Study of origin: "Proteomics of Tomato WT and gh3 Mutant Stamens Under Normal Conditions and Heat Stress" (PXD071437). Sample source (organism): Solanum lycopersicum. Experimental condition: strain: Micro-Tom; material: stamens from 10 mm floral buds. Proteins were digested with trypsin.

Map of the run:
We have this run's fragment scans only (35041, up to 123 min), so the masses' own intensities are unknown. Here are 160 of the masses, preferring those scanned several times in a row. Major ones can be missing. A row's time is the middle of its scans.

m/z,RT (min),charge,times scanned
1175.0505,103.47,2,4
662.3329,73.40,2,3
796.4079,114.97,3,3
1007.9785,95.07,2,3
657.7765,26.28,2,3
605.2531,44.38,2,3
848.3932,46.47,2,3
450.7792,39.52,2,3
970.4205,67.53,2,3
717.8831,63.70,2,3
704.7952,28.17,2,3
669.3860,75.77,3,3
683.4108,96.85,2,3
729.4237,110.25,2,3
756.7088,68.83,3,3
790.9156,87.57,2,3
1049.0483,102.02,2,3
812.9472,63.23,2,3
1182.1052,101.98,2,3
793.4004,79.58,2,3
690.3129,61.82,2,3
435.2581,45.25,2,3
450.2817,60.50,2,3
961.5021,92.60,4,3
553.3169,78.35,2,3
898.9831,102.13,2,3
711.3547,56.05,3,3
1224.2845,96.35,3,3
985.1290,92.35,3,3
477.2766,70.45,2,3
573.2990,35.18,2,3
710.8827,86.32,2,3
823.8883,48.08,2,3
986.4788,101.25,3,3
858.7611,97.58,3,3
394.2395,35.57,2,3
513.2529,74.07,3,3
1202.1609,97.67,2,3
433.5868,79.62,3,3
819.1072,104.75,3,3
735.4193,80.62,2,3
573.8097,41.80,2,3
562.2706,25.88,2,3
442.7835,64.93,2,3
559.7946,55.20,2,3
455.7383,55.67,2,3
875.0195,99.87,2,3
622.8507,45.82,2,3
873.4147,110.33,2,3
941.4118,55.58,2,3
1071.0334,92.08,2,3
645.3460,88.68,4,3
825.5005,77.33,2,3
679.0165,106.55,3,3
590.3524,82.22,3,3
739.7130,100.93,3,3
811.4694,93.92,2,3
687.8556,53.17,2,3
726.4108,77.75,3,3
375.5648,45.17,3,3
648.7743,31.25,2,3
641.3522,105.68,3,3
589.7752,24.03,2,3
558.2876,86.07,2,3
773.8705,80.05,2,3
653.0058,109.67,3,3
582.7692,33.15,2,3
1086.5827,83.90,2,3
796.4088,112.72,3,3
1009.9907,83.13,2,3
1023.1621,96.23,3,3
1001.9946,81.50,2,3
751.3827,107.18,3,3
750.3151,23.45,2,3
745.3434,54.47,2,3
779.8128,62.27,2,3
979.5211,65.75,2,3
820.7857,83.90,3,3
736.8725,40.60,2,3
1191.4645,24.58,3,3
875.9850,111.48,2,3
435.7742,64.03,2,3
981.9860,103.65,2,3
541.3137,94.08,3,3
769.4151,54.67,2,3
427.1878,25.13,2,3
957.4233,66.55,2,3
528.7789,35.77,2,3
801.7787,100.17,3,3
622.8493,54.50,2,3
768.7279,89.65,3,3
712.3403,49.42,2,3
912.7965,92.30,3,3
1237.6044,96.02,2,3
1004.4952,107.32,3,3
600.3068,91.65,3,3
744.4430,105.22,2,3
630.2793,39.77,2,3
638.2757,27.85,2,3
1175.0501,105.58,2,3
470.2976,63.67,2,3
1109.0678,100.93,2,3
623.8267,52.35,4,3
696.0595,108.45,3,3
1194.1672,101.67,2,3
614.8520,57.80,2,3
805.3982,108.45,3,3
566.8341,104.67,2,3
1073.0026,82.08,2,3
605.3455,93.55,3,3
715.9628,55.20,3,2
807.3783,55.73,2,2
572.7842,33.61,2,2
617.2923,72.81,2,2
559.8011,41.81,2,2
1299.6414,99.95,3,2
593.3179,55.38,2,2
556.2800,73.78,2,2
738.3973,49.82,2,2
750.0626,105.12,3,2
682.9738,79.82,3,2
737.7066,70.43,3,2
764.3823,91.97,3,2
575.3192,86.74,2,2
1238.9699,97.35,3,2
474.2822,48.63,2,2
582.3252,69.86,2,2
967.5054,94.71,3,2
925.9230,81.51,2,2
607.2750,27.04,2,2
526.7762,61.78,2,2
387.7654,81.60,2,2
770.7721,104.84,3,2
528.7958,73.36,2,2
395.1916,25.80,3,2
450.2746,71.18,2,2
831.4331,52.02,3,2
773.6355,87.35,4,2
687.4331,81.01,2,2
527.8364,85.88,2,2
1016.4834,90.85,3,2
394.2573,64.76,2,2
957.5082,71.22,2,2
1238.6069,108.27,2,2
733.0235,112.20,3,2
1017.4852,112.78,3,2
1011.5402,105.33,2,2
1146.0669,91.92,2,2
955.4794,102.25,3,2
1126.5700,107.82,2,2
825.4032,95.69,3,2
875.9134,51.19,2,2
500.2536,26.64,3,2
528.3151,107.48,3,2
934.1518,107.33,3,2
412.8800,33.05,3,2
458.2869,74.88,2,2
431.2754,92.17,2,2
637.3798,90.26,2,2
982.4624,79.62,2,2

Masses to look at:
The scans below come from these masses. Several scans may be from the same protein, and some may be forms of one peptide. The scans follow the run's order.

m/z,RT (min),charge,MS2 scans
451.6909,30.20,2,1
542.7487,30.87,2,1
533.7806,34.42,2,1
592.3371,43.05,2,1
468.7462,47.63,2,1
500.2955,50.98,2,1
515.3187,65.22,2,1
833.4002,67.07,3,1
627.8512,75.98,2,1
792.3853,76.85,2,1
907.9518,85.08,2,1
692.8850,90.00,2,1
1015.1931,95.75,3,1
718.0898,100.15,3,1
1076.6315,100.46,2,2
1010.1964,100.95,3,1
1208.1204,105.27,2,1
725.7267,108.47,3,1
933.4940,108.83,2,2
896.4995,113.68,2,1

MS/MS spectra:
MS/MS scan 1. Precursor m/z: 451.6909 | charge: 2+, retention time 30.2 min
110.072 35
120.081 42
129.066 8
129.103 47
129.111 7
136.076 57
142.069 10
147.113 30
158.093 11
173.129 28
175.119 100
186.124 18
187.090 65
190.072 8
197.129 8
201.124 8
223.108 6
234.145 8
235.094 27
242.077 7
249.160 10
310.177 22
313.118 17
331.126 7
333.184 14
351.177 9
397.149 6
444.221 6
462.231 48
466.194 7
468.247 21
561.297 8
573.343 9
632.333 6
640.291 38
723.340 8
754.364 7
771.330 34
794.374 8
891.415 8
Suggested sequence: MMGDSAYK
Chance of being right: 0.90
From: Putative uncoupling protein (UCP, Q8SA58)
Fragment assignments:
129.103 y1-H2O
136.076 immonium Y
147.113 y1
235.094 a2
310.177 y2
331.126 int GDSA
468.247 y4
640.291 y6
771.330 y7

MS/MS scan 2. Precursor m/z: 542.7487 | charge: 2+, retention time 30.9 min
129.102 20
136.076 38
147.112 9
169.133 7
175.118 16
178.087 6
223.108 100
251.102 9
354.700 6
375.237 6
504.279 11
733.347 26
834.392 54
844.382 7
Suggested sequence: SYTNDELSR
Chance of being right: 0.99
From: Conserved oligomeric Golgi complex subunit 1 (LOC101262195, A0A3Q7FWW8)
Fragment assignments:
136.076 immonium Y
175.118 y1
223.108 a2
251.102 b2
375.237 y3
504.279 y4
733.347 y6
834.392 y7

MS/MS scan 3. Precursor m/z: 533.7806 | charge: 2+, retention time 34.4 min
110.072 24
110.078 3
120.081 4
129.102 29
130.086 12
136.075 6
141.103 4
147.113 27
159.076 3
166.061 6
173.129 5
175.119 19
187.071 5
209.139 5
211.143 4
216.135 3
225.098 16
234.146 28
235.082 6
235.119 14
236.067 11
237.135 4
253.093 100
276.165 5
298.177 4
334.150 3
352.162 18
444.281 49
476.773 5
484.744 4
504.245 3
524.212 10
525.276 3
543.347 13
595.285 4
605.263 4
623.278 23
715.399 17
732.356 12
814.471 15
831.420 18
Suggested sequence: DHVGDVPLSK
Chance of being right: 0.99
From: Putative uncoupling protein (UCP, Q8SA58)
Fragment assignments:
110.072 immonium H
129.102 y1-H2O
130.086 y1-NH3
147.113 y1
209.139 int HV-CO
211.143 int PL
216.135 y2-H2O
225.098 a2
234.146 y2
235.082 b2-H2O
237.135 int HV
253.093 b2
298.177 int PLS
334.150 b3-H2O
352.162 b3
444.281 y4
524.212 b5
543.347 y5
595.285 a6
605.263 b6-H2O
623.278 b6
715.399 y7
814.471 y8

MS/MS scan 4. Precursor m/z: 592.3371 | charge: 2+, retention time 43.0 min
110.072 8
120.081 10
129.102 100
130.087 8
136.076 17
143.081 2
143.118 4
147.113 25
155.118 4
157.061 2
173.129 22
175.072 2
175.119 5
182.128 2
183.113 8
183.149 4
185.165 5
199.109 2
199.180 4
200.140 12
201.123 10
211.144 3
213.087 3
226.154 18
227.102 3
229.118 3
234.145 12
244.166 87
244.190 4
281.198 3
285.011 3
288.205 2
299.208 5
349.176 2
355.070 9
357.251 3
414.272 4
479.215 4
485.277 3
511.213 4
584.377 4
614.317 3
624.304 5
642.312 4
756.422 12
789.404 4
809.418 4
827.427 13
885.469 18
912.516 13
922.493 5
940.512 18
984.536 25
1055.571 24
Suggested sequence: KAVEGDGLGLPK
Chance of being right: 0.99
From: Putative uncoupling protein (UCP, Q8SA58)
Fragment assignments:
129.102 y1-H2O
130.087 y1-NH3
147.113 y1
182.128 b2-H2O
183.113 b2-NH3
183.149 int LP-CO
200.140 b2
201.123 int VE-CO
211.144 int LP
226.154 y2-H2O
229.118 int VE
244.166 y2
281.198 b3-H2O
299.208 b3
357.251 y3
414.272 y4
485.277 b5
584.377 y6
756.422 y8
809.418 b9-H2O
827.427 b9
885.469 y9
912.516 a10
922.493 b10-H2O
940.512 b10
984.536 y10
1055.571 y11

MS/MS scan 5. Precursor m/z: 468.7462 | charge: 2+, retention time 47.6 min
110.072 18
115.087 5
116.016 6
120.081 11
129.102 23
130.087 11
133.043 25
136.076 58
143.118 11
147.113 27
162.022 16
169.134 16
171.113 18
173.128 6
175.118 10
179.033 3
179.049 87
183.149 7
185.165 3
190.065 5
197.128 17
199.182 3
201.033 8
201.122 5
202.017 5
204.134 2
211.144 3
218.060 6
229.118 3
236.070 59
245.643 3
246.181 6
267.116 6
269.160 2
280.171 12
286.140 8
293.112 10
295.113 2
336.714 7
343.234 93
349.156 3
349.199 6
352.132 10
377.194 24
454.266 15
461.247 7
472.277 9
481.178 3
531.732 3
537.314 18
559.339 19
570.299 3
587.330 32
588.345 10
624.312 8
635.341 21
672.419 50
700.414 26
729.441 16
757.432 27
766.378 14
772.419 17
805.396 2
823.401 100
Suggested sequence: IGMYEPVK
Chance of being right: 0.99
From: Putative uncoupling protein (UCP, Q8SA58)
Fragment assignments:
129.102 y1-H2O
130.087 y1-NH3
136.076 immonium Y
143.118 a2
147.113 y1
171.113 b2
246.181 y2
343.234 y3
352.132 int GMY
454.266 y4-H2O
472.277 y4
481.178 int GMYE
635.341 y5
766.378 y6
805.396 y7-H2O
823.401 y7

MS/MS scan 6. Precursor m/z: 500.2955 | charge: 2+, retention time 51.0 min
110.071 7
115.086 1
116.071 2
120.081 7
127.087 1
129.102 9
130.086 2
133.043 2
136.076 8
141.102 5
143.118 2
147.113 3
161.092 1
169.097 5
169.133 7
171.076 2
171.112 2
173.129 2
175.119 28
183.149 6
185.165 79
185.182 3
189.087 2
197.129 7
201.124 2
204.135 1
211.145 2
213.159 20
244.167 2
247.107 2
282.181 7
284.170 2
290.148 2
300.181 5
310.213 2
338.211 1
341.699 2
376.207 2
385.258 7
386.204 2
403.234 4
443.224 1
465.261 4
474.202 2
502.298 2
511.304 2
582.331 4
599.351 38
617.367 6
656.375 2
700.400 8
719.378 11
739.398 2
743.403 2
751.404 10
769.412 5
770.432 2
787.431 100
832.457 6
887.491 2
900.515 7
Suggested sequence: VLPTVLSDR
Chance of being right: 0.90
From: Chromo domain-containing protein (A0A3Q7IW17)
Fragment assignments:
173.129 int TV-CO
175.119 y1
183.149 int LP-CO
185.165 a2
201.124 int TV
211.145 int LP
213.159 b2
290.148 y2
310.213 b3
769.412 y7-H2O
787.431 y7
900.515 y8

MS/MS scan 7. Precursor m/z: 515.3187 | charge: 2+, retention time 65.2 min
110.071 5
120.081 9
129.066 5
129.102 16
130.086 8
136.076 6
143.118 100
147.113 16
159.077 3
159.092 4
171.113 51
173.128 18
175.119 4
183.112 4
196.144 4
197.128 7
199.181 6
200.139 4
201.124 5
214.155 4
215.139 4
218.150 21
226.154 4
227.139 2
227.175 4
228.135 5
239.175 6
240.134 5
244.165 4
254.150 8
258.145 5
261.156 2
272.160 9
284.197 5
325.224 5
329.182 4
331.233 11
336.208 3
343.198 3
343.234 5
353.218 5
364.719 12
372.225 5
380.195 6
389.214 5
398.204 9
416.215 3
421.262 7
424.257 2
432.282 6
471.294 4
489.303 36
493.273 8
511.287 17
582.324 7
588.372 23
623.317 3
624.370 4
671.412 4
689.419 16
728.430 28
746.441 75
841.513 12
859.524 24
Suggested sequence: GLLGTVGTIAK
Chance of being right: 0.99
From: Putative uncoupling protein (UCP, Q8SA58)
Fragment assignments:
129.102 y1-H2O
130.086 y1-NH3
143.118 a2
147.113 y1
159.077 int GT
171.113 b2
197.128 int TI-H2O
199.181 int LL-CO
200.139 y2-H2O
201.124 y2-NH3
215.139 int TI
218.150 y2
227.175 int LL
240.134 int GTV-H2O
254.150 int LGT-H2O
258.145 int GTV
272.160 int LGT
284.197 b3
331.233 y3
336.208 y7-H2O++
343.198 int GTIA
364.719 y8-H2O++
421.262 y9-H2O++
424.257 b5-H2O
432.282 y4
471.294 y5-H2O
489.303 y5
588.372 y6
671.412 y7-H2O
689.419 y7
728.430 y8-H2O
746.441 y8
841.513 y9-H2O
859.524 y9

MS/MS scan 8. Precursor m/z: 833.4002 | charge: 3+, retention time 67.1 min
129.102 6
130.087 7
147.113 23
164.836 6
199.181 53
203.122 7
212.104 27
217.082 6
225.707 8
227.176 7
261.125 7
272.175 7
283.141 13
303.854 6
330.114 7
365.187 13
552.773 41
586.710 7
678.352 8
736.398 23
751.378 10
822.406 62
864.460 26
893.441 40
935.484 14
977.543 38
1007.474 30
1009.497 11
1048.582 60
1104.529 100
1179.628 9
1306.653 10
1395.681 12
Suggested sequence: unknown

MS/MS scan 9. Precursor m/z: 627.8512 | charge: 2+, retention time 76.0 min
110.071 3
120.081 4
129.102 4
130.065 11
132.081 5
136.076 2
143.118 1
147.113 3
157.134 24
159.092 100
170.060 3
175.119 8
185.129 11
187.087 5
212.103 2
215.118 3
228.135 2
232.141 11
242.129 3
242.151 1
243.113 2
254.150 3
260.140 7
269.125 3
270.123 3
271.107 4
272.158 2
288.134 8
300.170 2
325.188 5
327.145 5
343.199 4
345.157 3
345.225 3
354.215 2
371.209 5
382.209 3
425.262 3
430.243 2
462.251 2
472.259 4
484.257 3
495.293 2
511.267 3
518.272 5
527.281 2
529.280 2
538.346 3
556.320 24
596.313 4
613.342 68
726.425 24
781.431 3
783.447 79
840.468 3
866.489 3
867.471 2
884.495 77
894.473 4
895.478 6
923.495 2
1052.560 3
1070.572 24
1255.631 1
Suggested sequence: ALWTGLGPNIGR
Chance of being right: 0.99
From: Putative uncoupling protein (UCP, Q8SA58)
Fragment assignments:
157.134 a2
159.092 immonium W
175.119 y1
185.129 b2
212.103 int PN
228.135 int NI
232.141 y2
254.150 int TGL-H2O
260.140 int WT-CO
269.125 int GPN
270.123 int WT-H2O
272.158 int TGL
288.134 int WT
300.170 int LW
325.188 int PNI
327.145 int WTG-H2O
345.157 int WTG
345.225 y3
371.209 b3
382.209 int LGPN
472.259 b4
511.267 b5-H2O
527.281 y10-NH3++
529.280 b5
556.320 y5
596.313 y6-NH3
613.342 y6
726.425 y7
783.447 y8
866.489 y9-H2O
867.471 y9-NH3
884.495 y9
1052.560 y10-H2O
1070.572 y10
Likely interfering peptide: GALGTLNSC[Carbamidomethyl]LNNELHLR (3+, m/z 627.99): b3 242.151, y3 425.262, y4 538.346, y6 781.431, y7 895.478

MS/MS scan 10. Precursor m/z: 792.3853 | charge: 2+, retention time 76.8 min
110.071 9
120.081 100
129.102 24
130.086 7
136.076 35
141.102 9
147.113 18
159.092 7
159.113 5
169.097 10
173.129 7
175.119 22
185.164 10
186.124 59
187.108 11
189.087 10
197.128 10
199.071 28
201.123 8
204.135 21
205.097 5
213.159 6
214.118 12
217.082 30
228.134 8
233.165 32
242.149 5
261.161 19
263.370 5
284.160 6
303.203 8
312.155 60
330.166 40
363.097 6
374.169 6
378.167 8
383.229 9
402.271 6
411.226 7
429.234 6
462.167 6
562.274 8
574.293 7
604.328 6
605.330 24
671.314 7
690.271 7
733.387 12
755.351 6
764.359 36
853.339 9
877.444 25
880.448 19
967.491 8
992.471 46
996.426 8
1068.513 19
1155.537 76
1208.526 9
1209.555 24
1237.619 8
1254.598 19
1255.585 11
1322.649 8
Suggested sequence: ESIVYDIC[Carbamidomethyl]SDVVGK
Chance of being right: 0.99
From: Carboxypeptidase (A0A3Q7HWG9)
Fragment assignments:
129.102 y1-H2O
130.086 y1-NH3
136.076 immonium Y
147.113 y1
173.129 int SI-CO
185.164 int IV-CO
186.124 y2-H2O
187.108 y2-NH3
189.087 a2
199.071 b2-H2O
201.123 int SI
204.135 y2
213.159 int IV
217.082 b2
303.203 y3
312.155 b3-H2O
330.166 b3
363.097 int C[Carbamidomethyl]SD
374.169 y7-NH3++
378.167 int VYD
402.271 y4
411.226 b4-H2O
429.234 b4
462.167 int C[Carbamidomethyl]SDV
574.293 b5-H2O
604.328 y6
764.359 y7
877.444 y8
992.471 y9
1155.537 y10
1254.598 y11

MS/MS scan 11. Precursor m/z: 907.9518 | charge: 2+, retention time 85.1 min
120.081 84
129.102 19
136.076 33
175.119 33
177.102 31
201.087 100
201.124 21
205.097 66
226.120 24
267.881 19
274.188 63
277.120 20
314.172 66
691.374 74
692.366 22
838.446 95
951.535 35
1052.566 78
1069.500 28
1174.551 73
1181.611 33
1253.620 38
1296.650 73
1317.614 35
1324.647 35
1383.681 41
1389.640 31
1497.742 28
Suggested sequence: GFLNSDETLFTNSITR
Chance of being right: 0.99
From: Peroxidase (LOC101260194, A0A3Q7IQS3)
Fragment assignments:
120.081 immonium F
175.119 y1
177.102 a2
201.124 int SI
205.097 b2
691.374 y6
838.446 y7
951.535 y8
1052.566 y9
1181.611 y10
1296.650 y11
1383.681 y12
1497.742 y13

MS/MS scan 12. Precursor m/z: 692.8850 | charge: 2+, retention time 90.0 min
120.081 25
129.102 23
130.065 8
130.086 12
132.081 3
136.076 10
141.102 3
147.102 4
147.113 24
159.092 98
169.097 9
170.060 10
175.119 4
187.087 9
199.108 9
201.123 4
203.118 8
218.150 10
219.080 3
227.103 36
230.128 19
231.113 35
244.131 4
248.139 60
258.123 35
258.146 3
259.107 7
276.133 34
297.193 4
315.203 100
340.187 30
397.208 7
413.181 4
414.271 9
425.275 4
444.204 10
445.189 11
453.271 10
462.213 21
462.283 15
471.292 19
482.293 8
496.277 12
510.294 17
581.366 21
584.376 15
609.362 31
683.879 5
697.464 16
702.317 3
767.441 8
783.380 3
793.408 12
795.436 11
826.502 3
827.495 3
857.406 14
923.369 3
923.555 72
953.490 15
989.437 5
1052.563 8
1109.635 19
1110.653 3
Suggested sequence: QFWPELIGVPAK
Chance of being right: 0.99
From: Wound-induced proteinase inhibitor 1 (LOC101247257, A0A3Q7J2Q4)
Fragment assignments:
120.081 immonium F
129.102 y1-H2O
130.086 y1-NH3
141.102 int PA-CO
147.113 y1
159.092 immonium W
169.097 int PA
199.108 int PE-CO
201.123 y2-NH3
218.150 y2
227.103 int PE
248.139 a2
258.123 b2-H2O
259.107 b2-NH3
276.133 b2
297.193 y3-H2O
315.203 y3
340.187 int PEL
413.181 int WPE
414.271 y4
444.204 b3-H2O
445.189 b3-NH3
453.271 int PELI
462.213 b3
462.283 y9++
471.292 y5
510.294 int PELIG
584.376 y6
609.362 int PELIGV
683.879 precursor-H2O++
697.464 y7
783.380 b6-H2O
826.502 y8
923.555 y9
953.490 b8-H2O
1052.563 b9-H2O
1109.635 y10

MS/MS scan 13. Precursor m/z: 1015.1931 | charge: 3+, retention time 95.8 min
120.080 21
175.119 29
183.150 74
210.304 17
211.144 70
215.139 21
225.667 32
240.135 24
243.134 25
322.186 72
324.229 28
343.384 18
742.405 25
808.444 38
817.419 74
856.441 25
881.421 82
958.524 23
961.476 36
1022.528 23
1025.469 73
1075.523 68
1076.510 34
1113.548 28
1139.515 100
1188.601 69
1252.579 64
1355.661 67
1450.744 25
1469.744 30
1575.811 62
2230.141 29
Suggested sequence: EIIEKENPSISDIPILLNGSPVTM[Oxidation]DFR
Chance of being right: 0.90
From: Wound-induced proteinase inhibitor 1 (LOC101247257, A0A3Q7J2Q4)
Fragment assignments:
120.080 immonium F
175.119 y1
183.150 int IP-CO
211.144 int IP
215.139 a2
243.134 b2
322.186 y2
324.229 int IPI
742.405 b6
817.419 y7-CH4SO
856.441 b7
881.421 y7
961.476 y9-CH4SO
1022.528 b9-H2O
1025.469 y9
1075.523 y10-CH4SO
1139.515 y10
1188.601 y11-CH4SO
1252.579 y11
1355.661 b12
1450.744 b13-H2O
1575.811 y14

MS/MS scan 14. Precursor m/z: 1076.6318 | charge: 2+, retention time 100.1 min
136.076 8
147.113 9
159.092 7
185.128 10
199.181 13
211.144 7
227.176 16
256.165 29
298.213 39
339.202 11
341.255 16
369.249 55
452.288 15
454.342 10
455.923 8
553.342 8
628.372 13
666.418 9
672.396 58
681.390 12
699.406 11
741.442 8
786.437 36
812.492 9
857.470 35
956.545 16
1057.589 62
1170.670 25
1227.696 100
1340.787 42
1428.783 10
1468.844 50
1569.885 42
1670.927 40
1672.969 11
Suggested sequence: ILAALTTGALGITVANPTDLVK
Chance of being right: 0.99
From: Putative uncoupling protein (UCP, Q8SA58)
Fragment assignments:
147.113 y1
185.128 int LA
199.181 a2
227.176 b2
256.165 int LAA
298.213 b3
341.255 y3-H2O
369.249 b4
666.418 b7-H2O
672.396 y6
741.442 b8
786.437 y7
812.492 b9
857.470 y8
956.545 y9
1057.589 y10
1170.670 y11
1227.696 y12
1340.787 y13
1468.844 y15
1569.885 y16
1670.927 y17

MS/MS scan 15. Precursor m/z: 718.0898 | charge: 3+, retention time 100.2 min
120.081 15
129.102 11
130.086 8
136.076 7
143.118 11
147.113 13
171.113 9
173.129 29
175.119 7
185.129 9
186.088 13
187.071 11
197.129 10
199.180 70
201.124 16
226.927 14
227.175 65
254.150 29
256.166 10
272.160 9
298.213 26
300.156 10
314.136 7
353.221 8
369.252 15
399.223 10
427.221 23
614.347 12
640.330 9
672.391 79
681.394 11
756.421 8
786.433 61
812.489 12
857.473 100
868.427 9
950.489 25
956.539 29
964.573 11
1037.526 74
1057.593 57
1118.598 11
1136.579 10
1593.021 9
The same neutral mass as scan 14, at another charge and at about the same time. Shared peaks include that scan's b4, b9, y1, y6, y7, y8, y9 and y10.
Suggested sequence: ILAALTTGALGITVANPTDLVK
Chance of being right: 0.99
From: Putative uncoupling protein (UCP, Q8SA58)
Fragment assignments:
129.102 y1-H2O
130.086 y1-NH3
143.118 int LG-CO
147.113 y1
171.113 int LG
173.129 int TV-CO
185.129 int LA
186.088 int AN
199.180 a2
201.124 int TV
227.175 b2
254.150 int GIT-H2O
256.166 int LAA
272.160 int GIT
298.213 b3
314.136 int PTD
369.252 b4
427.221 int PTDL
614.347 y12++
672.391 y6
786.433 y7
812.489 b9
857.473 y8
956.539 y9
964.573 b11-H2O
1057.593 y10
Likely interfering peptide: EGLVSDAIESFIR (2+, m/z 718.38): y1 175.119, b2 187.071, b3 300.156, b4 399.223, y8 950.489, y9 1037.526

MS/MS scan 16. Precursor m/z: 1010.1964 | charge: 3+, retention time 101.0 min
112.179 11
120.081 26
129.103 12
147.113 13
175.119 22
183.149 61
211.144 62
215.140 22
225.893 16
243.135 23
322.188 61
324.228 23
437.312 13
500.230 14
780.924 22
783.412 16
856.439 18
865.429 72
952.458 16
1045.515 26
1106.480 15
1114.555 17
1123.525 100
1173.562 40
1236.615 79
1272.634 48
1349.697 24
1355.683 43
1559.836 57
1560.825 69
Suggested sequence: EIIEKENPSISDIPILLNGSPVTMDFR selected as M+1
Chance of being right: 0.90
From: Wound-induced proteinase inhibitor 1 (LOC101247257, A0A3Q7J2Q4)
Fragment assignments:
120.081 immonium F
175.119 y1
183.149 int IP-CO
211.144 int IP
215.140 a2
243.135 b2
322.188 y2
324.228 int IPI
437.312 int IPIL
783.412 b14++
856.439 b7
865.429 y7
952.458 y8
1123.525 y10
1236.615 y11
1349.697 y12
1355.683 b12
1559.836 y14

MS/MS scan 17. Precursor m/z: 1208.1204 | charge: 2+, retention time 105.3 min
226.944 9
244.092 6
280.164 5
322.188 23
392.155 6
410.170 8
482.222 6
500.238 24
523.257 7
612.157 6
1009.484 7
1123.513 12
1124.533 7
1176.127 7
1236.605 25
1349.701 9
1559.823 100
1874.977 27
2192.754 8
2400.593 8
Suggested sequence: ENPSISDIPILLNGSPVTMDFR
Chance of being right: 0.90
From: Wound-induced proteinase inhibitor 1 (LOC101247257, A0A3Q7J2Q4)
Fragment assignments:
244.092 b2
322.188 y2
410.170 b4-H2O
500.238 int PSISD
523.257 b5-H2O
1009.484 y9
1123.513 y10
1236.605 y11
1349.701 y12
1559.823 y14
1874.977 y17

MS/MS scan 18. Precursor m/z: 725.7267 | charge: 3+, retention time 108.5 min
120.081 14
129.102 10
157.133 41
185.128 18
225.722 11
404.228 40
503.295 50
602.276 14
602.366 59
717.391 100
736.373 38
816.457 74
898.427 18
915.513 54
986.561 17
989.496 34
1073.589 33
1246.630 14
Suggested sequence: AIIDKGFDELSGLVDVVASAR
Chance of being right: 0.99
From: Conserved oligomeric Golgi complex subunit 1 (LOC101262195, A0A3Q7FWW8)
Fragment assignments:
120.081 immonium F
157.133 a2
185.128 b2
404.228 y4
503.295 y5
602.366 y6
717.391 y7
816.457 y8
986.561 y10
989.496 b9
1073.589 y11
1246.630 b12

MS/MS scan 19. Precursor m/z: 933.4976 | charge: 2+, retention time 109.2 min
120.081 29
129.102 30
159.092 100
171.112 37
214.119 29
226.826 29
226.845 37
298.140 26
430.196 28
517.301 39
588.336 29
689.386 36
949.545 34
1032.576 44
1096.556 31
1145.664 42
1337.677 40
Suggested sequence: LGSWNVIM[Oxidation]FLTLEQAK
Chance of being right: 0.90
From: Putative uncoupling protein (UCP, Q8SA58)
Fragment assignments:
120.081 immonium F
129.102 y1-H2O
159.092 immonium W
171.112 b2
214.119 int NV
588.336 y5
689.386 y6
949.545 y8
1032.576 y9-CH4SO
1096.556 y9
1145.664 y10-CH4SO

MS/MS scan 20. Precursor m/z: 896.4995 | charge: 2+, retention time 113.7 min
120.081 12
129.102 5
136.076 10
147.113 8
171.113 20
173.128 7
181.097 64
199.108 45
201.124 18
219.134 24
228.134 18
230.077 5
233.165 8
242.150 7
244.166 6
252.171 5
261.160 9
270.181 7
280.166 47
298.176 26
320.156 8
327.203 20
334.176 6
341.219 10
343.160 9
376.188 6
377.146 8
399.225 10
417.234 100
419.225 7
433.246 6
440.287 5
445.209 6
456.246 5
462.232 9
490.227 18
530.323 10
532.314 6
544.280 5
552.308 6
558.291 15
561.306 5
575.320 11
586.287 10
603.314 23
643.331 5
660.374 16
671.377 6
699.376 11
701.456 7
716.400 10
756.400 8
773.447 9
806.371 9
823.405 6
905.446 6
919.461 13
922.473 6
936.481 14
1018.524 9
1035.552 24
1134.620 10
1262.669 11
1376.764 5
Suggested sequence: LFDNILGYVVQIPTVT
Chance of being right: 0.99
From: Wound-induced proteinase inhibitor 1 (LOC101247257, A0A3Q7J2Q4)
Fragment assignments:
120.081 immonium F
136.076 immonium Y
171.113 int LG
181.097 int PT-H2O
199.108 int PT
201.124 y2-H2O
219.134 y2
228.134 int NI
230.077 int DN
233.165 a2
242.150 int QI
261.160 b2
280.166 int PTV-H2O
298.176 int PTV
327.203 int VVQ
334.176 int LGY
341.219 int NIL
343.160 int DNI
376.188 b3
377.146 int FDN
399.225 y4-H2O
417.234 y4
433.246 int LGYV
440.287 int VVQI
456.246 int DNIL
462.232 a4
490.227 b4
530.323 y5
575.320 a5
586.287 b5-NH3
603.314 b5
699.376 b6-NH3
716.400 b6
756.400 b7-NH3
919.461 b8-NH3
936.481 b8
1018.524 b9-NH3
1035.552 b9
1134.620 b10
1262.669 b11

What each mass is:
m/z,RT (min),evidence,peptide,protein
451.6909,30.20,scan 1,MMGDSAYK,UCP
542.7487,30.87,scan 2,SYTNDELSR,Conserved oligomeric Golgi complex subunit 1 (A0A3Q7FWW8)
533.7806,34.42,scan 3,DHVGDVPLSK,UCP
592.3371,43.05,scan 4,KAVEGDGLGLPK,UCP
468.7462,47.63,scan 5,IGMYEPVK,UCP
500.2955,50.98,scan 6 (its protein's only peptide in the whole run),VLPTVLSDR,Chromo domain-containing protein (A0A3Q7IW17) (rests on one peptide)
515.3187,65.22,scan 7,GLLGTVGTIAK,UCP
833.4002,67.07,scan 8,unlabelled,-
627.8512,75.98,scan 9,ALWTGLGPNIGR,UCP
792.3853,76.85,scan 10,ESIVYDIC[Carbamidomethyl]SDVVGK,Carboxypeptidase (A0A3Q7HWG9)
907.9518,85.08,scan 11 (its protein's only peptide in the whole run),GFLNSDETLFTNSITR,Peroxidase (A0A3Q7IQS3) (rests on one peptide)
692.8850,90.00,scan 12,QFWPELIGVPAK,Wound-induced proteinase inhibitor 1 (A0A3Q7J2Q4)
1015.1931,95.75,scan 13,EIIEKENPSISDIPILLNGSPVTM[Oxidation]DFR,Wound-induced proteinase inhibitor 1 (A0A3Q7J2Q4)
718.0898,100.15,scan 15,ILAALTTGALGITVANPTDLVK,UCP
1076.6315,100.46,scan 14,ILAALTTGALGITVANPTDLVK,UCP
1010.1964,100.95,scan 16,EIIEKENPSISDIPILLNGSPVTMDFR selected as M+1,Wound-induced proteinase inhibitor 1 (A0A3Q7J2Q4)
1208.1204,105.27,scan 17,ENPSISDIPILLNGSPVTMDFR,Wound-induced proteinase inhibitor 1 (A0A3Q7J2Q4)
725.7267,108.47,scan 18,AIIDKGFDELSGLVDVVASAR,Conserved oligomeric Golgi complex subunit 1 (A0A3Q7FWW8)
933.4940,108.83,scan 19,LGSWNVIM[Oxidation]FLTLEQAK,UCP
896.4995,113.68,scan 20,LFDNILGYVVQIPTVT,Wound-induced proteinase inhibitor 1 (A0A3Q7J2Q4)

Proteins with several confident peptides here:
- Scans 1, 3, 4, 5, 7, 9, 14, 15 and 19: 8 peptides of Putative uncoupling protein (UCP, Q8SA58). These scans cover residues 47-58, 61-71, 97-104, 111-120, 122-143, 178-189, 246-253 and 282-297 of its 306 residues.
- Scans 2 and 18: 2 peptides of Conserved oligomeric Golgi complex subunit 1 (LOC101262195, A0A3Q7FWW8). These scans cover residues 448-468 and 998-1006 of its 1073 residues.
- Scans 12, 13, 16, 17 and 20: 4 peptides of Wound-induced proteinase inhibitor 1 (LOC101247257, A0A3Q7J2Q4). These scans cover residues 49-60, 64-90 and 96-111 of its 111 residues.